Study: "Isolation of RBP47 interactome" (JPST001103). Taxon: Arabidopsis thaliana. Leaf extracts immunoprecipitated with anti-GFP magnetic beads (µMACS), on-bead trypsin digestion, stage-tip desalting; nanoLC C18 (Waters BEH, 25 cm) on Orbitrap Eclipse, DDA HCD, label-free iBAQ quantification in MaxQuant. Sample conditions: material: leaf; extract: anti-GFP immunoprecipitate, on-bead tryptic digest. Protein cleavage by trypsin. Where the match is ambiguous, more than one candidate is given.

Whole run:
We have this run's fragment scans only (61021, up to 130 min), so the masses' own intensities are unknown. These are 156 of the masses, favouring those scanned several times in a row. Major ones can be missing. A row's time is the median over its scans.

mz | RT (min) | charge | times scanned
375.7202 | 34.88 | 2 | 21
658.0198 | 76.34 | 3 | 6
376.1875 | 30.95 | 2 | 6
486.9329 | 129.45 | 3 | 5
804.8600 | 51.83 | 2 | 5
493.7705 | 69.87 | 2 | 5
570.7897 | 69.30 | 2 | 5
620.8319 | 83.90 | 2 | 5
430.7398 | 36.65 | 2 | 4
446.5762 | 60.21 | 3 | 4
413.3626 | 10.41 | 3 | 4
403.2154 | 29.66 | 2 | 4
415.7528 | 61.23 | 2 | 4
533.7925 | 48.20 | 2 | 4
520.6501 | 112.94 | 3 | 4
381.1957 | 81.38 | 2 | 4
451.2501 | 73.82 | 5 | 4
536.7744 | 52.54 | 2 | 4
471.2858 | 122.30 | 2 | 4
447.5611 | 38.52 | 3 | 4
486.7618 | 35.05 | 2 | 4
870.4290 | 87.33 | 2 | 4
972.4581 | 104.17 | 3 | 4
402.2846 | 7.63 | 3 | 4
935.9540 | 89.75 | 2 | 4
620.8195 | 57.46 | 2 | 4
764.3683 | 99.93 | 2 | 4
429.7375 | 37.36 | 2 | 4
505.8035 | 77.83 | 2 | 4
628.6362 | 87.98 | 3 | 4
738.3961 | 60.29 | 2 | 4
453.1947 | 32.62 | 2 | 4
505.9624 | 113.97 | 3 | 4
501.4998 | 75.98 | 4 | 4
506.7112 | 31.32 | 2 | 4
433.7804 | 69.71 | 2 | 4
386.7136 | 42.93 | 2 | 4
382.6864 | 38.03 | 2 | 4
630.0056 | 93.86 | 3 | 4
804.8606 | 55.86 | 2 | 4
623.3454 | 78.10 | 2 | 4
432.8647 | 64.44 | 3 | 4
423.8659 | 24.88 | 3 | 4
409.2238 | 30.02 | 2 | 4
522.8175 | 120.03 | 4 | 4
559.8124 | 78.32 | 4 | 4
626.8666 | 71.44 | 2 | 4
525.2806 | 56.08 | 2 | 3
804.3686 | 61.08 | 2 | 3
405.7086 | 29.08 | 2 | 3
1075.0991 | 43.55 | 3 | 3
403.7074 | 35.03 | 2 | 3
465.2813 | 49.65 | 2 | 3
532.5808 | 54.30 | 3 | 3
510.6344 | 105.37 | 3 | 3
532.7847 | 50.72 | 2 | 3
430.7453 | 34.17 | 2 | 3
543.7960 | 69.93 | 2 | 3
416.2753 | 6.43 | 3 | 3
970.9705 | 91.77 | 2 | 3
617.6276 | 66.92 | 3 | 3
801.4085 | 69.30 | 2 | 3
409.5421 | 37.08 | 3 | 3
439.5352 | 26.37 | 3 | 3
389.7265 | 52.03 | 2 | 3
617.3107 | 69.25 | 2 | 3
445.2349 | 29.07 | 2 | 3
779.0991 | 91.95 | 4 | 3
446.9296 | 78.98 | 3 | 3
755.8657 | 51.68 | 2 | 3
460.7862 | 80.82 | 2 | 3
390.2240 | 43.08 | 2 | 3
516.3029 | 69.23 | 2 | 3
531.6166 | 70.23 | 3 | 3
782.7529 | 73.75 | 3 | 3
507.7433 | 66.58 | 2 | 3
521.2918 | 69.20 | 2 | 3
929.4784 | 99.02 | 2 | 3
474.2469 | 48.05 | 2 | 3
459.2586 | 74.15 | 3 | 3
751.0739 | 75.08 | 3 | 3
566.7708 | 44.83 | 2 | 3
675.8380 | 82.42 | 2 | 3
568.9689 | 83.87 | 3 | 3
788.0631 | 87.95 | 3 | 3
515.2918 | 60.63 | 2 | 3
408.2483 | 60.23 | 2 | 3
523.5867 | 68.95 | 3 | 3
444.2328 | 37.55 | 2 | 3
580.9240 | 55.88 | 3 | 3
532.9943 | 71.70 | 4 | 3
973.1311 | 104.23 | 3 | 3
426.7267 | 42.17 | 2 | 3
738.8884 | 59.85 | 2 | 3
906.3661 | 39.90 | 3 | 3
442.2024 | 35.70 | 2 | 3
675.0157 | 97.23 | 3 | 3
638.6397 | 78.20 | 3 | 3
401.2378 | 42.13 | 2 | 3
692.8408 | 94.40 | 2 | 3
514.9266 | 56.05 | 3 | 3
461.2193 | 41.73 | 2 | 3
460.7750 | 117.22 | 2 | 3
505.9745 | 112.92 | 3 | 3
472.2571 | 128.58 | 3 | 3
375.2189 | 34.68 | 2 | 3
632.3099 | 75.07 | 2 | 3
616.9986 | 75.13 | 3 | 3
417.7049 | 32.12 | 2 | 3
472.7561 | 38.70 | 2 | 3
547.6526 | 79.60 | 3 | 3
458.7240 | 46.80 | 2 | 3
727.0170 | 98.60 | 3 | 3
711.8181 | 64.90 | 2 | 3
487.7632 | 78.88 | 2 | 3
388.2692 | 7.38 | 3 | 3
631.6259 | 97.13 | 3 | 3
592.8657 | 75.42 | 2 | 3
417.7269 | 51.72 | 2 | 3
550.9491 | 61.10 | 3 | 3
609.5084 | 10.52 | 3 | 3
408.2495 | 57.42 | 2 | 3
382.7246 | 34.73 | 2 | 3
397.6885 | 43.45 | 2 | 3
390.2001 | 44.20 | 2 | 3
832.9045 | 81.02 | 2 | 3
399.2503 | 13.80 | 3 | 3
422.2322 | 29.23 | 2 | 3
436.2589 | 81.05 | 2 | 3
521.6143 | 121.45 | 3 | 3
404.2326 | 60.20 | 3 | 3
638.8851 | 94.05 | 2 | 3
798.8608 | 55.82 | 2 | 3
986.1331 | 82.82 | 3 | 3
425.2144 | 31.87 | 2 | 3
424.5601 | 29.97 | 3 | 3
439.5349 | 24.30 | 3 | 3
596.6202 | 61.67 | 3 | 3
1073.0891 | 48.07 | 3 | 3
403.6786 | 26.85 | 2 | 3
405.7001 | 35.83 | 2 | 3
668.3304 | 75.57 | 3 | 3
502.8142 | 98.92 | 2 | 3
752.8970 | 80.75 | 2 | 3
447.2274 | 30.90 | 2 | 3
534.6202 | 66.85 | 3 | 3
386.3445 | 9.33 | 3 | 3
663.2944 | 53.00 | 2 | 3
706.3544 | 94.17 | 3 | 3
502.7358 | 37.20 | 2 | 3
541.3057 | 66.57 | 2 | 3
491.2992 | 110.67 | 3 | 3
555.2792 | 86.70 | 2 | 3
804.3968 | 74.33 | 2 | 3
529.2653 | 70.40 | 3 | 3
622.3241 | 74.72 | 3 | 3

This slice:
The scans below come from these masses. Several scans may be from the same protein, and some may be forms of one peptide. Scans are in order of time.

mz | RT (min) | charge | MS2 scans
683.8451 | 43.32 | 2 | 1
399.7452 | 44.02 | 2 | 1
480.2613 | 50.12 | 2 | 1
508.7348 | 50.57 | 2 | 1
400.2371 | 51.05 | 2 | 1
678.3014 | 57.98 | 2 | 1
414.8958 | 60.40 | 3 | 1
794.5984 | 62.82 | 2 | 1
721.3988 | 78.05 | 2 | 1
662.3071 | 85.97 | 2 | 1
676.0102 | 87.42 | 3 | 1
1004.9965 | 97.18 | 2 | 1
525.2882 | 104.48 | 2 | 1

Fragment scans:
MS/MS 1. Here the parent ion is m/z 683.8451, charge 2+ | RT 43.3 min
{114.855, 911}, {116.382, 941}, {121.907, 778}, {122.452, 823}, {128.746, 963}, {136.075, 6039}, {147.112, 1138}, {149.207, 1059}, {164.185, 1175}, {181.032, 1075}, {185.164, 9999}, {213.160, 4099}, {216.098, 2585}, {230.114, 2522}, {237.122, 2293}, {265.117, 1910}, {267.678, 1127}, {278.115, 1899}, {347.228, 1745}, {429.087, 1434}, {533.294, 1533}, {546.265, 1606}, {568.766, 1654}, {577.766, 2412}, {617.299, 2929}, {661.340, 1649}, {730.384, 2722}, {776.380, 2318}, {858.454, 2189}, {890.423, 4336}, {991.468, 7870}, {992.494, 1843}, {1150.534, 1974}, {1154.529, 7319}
Ions assigned:
147.11  y1+
347.23  y3+
533.29  y5+
661.34  y6+
776.38  y7+
890.42  y8+
991.47  y9+
1154.53  y10+
577.77  y10++
213.16  b2+
568.77  y10-H2O++
185.16  a2+
216.10  TN internal
237.12  YT-CO internal
265.12  YT internal
136.08  immonium Y
Interpretation: LVYTNDQGETVK
Estimated confidence: 0.99
Protein: Ferredoxin--NADP reductase, leaf isozyme 2, chloroplastic (LFNR2, Q8W493)

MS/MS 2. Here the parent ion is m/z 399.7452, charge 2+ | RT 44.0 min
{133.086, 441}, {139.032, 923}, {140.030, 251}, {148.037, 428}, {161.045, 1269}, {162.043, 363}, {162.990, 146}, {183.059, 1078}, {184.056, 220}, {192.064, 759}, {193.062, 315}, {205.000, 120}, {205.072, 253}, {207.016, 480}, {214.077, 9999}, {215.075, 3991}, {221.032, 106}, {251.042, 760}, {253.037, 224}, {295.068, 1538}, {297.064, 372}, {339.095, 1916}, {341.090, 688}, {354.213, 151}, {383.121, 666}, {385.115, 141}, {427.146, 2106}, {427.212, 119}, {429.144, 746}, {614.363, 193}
Ions assigned:
354.21  y3-NH3+
Interpretation: LLSGGVPR
Estimated confidence: 0.60
Protein: RBR-type E3 ubiquitin transferase (AXX17_At3g39390, A0A178VA34), if the peptide is right

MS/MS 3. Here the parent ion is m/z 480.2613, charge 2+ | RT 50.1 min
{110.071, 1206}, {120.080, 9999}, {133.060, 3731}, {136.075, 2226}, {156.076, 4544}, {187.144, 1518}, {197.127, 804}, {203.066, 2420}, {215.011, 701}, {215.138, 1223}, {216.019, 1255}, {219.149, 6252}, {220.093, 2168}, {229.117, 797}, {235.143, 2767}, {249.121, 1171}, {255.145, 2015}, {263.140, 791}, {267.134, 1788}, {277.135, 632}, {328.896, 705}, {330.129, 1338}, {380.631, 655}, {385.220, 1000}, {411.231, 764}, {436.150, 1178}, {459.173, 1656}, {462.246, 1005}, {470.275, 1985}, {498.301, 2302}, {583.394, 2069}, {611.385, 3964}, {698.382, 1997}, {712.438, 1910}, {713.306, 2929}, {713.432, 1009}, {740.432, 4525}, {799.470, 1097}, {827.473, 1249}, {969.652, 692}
Ions assigned:
133.06  y1+
220.09  y2+
385.22  b3+
498.30  b4+
611.39  b5+
740.43  b6+
827.47  b7+
203.07  y2-NH3+
583.39  a5+
712.44  a6+
799.47  a7+
Interpretation: LRDLIESN
Estimated confidence: 0.98
Protein: DEAD-box ATP-dependent RNA helicase 5 (RH5, Q9C551)

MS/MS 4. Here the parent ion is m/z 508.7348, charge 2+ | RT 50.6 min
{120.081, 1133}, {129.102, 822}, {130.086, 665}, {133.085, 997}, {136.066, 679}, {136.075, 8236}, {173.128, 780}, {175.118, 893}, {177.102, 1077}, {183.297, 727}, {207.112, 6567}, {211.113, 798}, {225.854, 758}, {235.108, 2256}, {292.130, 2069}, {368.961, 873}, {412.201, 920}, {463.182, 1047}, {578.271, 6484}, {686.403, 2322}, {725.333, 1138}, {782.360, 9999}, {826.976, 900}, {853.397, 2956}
Ions assigned:
175.12  y1+
578.27  y6+
725.33  y7+
782.36  y8+
853.40  y9+
235.11  b2+
292.13  b3+
207.11  a2+
120.08  immonium F
136.08  immonium Y
Interpretation: YAGFAGSMGR
Estimated confidence: 0.99
Protein: Lectin-like protein LEC (LEC, Q9LJR2) (or a close relative)

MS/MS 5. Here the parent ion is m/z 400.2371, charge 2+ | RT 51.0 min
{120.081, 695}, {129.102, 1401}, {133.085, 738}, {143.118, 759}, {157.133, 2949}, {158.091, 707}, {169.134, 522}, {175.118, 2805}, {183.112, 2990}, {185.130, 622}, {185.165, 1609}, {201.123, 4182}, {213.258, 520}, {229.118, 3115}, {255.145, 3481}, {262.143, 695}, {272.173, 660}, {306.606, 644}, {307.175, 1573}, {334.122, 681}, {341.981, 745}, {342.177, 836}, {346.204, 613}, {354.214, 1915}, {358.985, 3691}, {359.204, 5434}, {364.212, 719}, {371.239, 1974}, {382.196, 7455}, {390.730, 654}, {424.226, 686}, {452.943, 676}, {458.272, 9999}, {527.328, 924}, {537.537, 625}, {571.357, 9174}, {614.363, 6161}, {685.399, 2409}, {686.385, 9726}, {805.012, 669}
Ions assigned:
175.12  y1+
272.17  y2+
359.20  y3+
458.27  y4+
571.36  y5+
229.12  b2+
158.09  y1-NH3+
255.15  y2-NH3+
342.18  y3-NH3+
201.12  a2+
Interpretation: EVLVSPR
Estimated confidence: 0.98
Protein: MAPKKK14 (AXX17_At2g26110, A0A178VSA5)

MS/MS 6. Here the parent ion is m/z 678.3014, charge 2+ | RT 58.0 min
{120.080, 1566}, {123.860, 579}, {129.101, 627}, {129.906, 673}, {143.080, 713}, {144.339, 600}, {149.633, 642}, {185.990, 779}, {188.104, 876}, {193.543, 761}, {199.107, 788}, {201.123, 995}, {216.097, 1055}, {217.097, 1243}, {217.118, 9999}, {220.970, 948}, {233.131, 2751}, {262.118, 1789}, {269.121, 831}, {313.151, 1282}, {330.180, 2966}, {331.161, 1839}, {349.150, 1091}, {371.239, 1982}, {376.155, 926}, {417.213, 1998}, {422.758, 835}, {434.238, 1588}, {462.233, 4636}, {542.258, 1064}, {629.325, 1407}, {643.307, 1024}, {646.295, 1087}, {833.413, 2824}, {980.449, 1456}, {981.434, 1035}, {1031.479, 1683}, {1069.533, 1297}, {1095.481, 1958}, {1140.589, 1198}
Ions assigned:
371.24  y3+
629.33  y5+
833.41  y7+
417.21  y7++
980.45  y8+
1095.48  y9+
376.16  b3+
1031.48  y9-CH4SO+
233.13  a2+
120.08  immonium F
Interpretation: M(ox)LDM(ox)GFEEPVR
Estimated confidence: 0.99
Protein: DEAD-box ATP-dependent RNA helicase 5 (RH5, Q9C551)

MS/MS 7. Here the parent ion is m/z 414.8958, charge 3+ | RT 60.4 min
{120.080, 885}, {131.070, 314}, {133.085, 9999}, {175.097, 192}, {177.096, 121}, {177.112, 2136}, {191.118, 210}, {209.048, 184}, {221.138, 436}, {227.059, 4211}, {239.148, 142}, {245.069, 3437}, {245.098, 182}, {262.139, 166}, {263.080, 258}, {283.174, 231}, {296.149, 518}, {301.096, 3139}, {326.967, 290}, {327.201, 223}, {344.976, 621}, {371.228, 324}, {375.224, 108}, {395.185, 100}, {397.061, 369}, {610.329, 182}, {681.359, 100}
Ions assigned: none
Interpretation: no confident match

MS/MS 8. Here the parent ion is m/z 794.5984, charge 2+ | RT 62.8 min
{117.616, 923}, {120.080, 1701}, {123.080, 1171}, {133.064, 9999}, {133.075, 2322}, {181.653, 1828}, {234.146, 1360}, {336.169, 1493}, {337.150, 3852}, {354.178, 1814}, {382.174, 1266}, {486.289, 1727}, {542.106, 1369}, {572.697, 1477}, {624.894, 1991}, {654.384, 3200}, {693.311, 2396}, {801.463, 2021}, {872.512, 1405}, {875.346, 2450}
Ions assigned: none
Interpretation: no reliable match

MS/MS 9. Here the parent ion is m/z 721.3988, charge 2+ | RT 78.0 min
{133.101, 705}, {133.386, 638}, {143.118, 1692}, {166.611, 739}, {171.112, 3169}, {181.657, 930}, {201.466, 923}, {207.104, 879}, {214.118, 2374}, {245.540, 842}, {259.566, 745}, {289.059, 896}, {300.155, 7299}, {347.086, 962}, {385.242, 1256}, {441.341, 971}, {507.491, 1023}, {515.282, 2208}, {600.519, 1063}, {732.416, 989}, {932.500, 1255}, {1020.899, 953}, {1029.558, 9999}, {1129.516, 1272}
Ions assigned:
732.42  y8+
932.50  y10+
1029.56  y11+
515.28  y11++
171.11  b2+
300.16  b3+
143.12  a2+
Interpretation: VAEIPAEGLSGLGTK
Estimated confidence: 0.90
Protein: Large ribosomal subunit protein eL31z (RPL31A, Q9SLL7) (or a close relative)

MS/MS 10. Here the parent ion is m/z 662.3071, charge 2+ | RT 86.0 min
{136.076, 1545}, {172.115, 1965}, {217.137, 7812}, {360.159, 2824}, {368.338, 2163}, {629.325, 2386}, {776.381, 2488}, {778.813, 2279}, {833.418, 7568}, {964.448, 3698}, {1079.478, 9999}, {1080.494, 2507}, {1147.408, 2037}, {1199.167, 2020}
Ions assigned:
629.33  y5+
776.38  y6+
833.42  y7+
964.45  y8+
1079.48  y9+
360.16  b3+
217.14  a2+
Interpretation: MLDMGFEEPVR
Estimated confidence: 0.99
Protein: DEAD-box ATP-dependent RNA helicase 5 (RH5, Q9C551)

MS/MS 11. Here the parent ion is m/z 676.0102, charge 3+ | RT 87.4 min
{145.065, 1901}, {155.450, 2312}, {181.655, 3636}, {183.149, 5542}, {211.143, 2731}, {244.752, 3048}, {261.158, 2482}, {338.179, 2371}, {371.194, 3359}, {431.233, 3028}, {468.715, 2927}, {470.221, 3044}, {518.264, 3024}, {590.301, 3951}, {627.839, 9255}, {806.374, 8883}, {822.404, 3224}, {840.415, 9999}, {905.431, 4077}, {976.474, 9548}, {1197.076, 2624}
Ions assigned:
261.16  y2+
590.30  y5+
806.37  y7+
905.43  y8+
976.47  y9+
371.19  b3+
840.42  b8+
822.40  b8-H2O+
Interpretation: QELPVSGEPLAVESPMTNK
Estimated confidence: 0.90
Protein: DEAD-box ATP-dependent RNA helicase 5 (RH5, Q9C551)

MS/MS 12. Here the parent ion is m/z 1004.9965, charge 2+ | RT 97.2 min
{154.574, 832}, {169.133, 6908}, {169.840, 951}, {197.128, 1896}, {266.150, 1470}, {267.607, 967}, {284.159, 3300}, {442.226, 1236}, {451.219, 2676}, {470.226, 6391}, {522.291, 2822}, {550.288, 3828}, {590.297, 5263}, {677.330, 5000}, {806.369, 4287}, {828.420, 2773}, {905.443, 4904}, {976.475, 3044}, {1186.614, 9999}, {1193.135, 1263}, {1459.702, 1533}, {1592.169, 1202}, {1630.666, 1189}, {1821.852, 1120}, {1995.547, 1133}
Compared with scan 11, the neutral mass is about 17.03 Da lighter. Recurring here: that scan's y5+, y7+, y8+ and y9+.
Ions assigned:
590.30  y5+
677.33  y6+
806.37  y7+
905.44  y8+
976.48  y9+
1186.61  y11+
1459.70  y14+
828.42  y16++
451.22  b4+
550.29  b5+
522.29  a5+
169.13  PV-CO internal
197.13  PV internal
266.15  PVS-H2O internal
284.16  PVS internal
470.23  PVSGE internal
Interpretation: (pyro)-QELPVSGEPLAVESPMTNK
Estimated confidence: 0.99
Protein: DEAD-box ATP-dependent RNA helicase 5 (RH5, Q9C551)

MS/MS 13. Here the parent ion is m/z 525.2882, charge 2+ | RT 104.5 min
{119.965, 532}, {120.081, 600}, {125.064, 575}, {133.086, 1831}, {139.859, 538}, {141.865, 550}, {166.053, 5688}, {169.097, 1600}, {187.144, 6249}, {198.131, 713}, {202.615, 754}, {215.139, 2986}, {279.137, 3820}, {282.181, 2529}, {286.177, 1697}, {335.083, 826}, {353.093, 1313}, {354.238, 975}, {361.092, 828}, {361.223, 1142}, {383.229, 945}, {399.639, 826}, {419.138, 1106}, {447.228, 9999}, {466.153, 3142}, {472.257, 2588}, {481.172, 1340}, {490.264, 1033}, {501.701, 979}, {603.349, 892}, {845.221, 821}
Ions assigned:
166.05  y1+
279.14  y2+
447.23  y4+
215.14  b2+
286.18  b3+
490.26  b5+
603.35  b6+
383.23  y4-CH4SO+
472.26  b5-H2O+
187.14  a2+
169.10  PA internal
282.18  IPA internal
120.08  immonium F
Interpretation: TLAFGIPAIM(ox)
Estimated confidence: 0.99
Protein: DEAD-box ATP-dependent RNA helicase 5 (RH5, Q9C551)

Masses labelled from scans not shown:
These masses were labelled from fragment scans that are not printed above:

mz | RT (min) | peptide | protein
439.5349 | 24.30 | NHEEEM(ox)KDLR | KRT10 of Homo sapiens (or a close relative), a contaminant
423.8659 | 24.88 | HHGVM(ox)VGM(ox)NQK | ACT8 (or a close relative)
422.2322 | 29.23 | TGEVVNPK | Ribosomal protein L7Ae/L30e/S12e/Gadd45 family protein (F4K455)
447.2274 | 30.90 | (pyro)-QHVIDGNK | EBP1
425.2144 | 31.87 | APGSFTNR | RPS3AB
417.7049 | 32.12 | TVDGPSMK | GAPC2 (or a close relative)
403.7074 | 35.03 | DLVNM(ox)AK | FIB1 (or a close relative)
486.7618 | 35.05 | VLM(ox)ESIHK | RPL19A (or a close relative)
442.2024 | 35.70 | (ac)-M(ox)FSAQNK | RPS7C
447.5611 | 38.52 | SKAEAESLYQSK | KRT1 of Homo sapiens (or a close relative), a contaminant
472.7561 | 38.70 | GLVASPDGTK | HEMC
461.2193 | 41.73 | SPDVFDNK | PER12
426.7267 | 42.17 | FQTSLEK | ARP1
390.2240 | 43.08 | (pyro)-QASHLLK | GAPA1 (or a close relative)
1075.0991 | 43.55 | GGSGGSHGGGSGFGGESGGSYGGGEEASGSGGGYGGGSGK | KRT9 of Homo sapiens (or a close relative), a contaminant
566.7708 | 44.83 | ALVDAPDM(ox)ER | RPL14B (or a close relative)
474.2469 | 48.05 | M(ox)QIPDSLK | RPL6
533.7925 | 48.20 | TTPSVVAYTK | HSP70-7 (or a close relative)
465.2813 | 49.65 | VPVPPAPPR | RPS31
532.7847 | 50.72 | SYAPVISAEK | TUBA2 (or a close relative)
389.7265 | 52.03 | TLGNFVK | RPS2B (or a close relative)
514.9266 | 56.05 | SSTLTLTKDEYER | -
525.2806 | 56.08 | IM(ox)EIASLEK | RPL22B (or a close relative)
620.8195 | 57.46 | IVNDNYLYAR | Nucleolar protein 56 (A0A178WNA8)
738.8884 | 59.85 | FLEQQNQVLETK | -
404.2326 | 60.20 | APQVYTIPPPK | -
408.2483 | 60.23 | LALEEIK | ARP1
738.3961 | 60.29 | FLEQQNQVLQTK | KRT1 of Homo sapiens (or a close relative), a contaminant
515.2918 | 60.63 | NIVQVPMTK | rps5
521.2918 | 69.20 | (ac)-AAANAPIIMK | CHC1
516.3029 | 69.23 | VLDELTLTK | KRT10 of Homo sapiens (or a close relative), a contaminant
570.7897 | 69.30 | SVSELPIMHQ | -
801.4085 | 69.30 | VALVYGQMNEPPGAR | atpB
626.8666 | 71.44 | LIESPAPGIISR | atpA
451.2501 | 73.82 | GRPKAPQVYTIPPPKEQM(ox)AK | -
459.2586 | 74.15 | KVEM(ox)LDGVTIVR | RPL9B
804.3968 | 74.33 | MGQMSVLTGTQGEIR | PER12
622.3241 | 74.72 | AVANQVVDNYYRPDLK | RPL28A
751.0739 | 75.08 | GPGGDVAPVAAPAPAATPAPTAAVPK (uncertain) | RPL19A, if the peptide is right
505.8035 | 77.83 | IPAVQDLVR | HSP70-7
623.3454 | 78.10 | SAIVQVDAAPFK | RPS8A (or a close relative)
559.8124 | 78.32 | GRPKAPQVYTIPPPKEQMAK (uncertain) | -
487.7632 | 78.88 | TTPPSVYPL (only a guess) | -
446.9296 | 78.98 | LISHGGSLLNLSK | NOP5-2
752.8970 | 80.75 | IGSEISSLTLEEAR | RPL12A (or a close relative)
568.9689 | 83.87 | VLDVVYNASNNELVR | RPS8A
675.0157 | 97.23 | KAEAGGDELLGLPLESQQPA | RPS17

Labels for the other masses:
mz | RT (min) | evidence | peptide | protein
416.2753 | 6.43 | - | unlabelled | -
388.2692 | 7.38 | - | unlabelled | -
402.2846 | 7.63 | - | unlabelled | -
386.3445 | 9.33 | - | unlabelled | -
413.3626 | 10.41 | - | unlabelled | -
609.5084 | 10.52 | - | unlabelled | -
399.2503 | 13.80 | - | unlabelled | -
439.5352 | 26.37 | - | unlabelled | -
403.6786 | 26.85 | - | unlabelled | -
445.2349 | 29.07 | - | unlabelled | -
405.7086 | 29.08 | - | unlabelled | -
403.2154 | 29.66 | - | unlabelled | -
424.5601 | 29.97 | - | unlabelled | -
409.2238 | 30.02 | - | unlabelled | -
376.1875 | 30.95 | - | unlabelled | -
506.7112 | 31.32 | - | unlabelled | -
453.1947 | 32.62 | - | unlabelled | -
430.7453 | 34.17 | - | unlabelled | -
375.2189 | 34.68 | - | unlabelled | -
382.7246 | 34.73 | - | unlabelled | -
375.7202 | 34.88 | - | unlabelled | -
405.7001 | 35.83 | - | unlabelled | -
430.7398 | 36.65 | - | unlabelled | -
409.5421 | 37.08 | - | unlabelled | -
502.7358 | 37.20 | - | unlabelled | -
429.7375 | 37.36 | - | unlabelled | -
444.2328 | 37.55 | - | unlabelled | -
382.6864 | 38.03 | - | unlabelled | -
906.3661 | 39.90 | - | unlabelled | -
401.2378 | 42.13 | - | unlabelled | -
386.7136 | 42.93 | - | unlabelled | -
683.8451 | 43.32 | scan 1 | LVYTNDQGETVK | LFNR2
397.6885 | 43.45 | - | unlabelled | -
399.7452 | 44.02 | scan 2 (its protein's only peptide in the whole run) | LLSGGVPR (uncertain) | RBR-type E3 ubiquitin transferase (A0A178VA34), if the peptide is right (rests on one peptide)
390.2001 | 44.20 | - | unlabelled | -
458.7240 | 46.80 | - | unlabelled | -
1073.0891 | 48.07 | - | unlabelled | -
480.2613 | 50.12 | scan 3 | LRDLIESN | RH5
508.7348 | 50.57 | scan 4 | YAGFAGSMGR | LEC (or a close relative)
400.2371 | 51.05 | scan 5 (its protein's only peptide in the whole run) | EVLVSPR | MAPKKK14 (A0A178VSA5) (rests on one peptide)
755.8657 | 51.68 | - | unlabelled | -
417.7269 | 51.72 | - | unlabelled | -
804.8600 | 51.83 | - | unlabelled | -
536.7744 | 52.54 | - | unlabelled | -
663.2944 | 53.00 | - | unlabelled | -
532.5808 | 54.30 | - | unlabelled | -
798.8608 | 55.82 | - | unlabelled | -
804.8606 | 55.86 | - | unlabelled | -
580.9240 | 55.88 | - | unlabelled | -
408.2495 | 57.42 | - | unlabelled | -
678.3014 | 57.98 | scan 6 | M(ox)LDM(ox)GFEEPVR | RH5
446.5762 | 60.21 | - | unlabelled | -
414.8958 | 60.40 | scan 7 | unlabelled | -
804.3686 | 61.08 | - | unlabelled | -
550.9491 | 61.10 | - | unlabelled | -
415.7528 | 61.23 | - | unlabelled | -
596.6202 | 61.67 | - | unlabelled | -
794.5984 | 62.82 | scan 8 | unlabelled | -
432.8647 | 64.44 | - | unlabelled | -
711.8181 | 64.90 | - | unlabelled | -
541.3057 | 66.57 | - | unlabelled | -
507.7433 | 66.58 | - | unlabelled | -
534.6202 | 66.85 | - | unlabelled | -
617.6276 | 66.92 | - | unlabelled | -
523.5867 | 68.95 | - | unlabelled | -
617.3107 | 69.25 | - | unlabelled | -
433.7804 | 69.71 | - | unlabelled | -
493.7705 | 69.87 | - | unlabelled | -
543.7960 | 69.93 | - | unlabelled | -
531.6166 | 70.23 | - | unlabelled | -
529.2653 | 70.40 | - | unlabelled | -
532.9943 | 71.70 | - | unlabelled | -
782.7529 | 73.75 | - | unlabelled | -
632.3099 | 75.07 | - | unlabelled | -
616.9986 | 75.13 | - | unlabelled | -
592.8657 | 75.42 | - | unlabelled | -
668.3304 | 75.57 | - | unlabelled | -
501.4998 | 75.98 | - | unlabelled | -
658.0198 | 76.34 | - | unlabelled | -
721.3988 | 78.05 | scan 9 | VAEIPAEGLSGLGTK | RPL31A (or a close relative)
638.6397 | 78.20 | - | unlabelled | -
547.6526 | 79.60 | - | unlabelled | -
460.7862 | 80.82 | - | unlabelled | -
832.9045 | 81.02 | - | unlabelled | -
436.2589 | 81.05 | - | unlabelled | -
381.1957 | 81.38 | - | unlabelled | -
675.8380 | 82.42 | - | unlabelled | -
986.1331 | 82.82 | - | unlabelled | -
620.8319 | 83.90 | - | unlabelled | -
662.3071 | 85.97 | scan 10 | MLDMGFEEPVR | RH5
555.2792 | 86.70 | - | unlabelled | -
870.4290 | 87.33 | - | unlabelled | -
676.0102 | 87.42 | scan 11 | QELPVSGEPLAVESPMTNK | RH5
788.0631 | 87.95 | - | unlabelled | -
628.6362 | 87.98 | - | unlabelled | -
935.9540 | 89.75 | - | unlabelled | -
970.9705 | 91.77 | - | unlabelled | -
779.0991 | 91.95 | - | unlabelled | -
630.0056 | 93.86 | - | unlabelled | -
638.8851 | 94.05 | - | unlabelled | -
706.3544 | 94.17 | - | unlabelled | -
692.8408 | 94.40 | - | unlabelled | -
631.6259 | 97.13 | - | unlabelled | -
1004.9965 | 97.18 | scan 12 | (pyro)-QELPVSGEPLAVESPMTNK | RH5
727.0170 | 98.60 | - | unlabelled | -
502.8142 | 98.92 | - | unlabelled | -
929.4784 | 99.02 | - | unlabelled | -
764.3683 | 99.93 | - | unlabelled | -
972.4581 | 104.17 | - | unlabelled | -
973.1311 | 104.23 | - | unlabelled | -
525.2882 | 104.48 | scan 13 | TLAFGIPAIM(ox) | RH5
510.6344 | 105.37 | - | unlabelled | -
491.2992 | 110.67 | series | likely an ethoxylated polymer, in a series 44.026 Da apart in neutral mass | -
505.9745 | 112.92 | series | likely an ethoxylated polymer, in a series 44.026 Da apart in neutral mass | -
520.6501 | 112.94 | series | likely an ethoxylated polymer, in a series 44.026 Da apart in neutral mass | -
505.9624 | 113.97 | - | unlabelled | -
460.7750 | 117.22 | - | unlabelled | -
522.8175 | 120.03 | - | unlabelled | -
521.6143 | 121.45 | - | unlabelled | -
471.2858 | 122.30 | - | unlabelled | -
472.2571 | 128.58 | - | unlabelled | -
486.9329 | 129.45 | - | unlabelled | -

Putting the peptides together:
- Scans 3, 6, 10, 11, 12 and 13: 4 peptides of DEAD-box ATP-dependent RNA helicase 5 (RH5, Q9C551). These scans cover residues 6-24, 165-174, 252-259 and 277-287 of its 537 residues.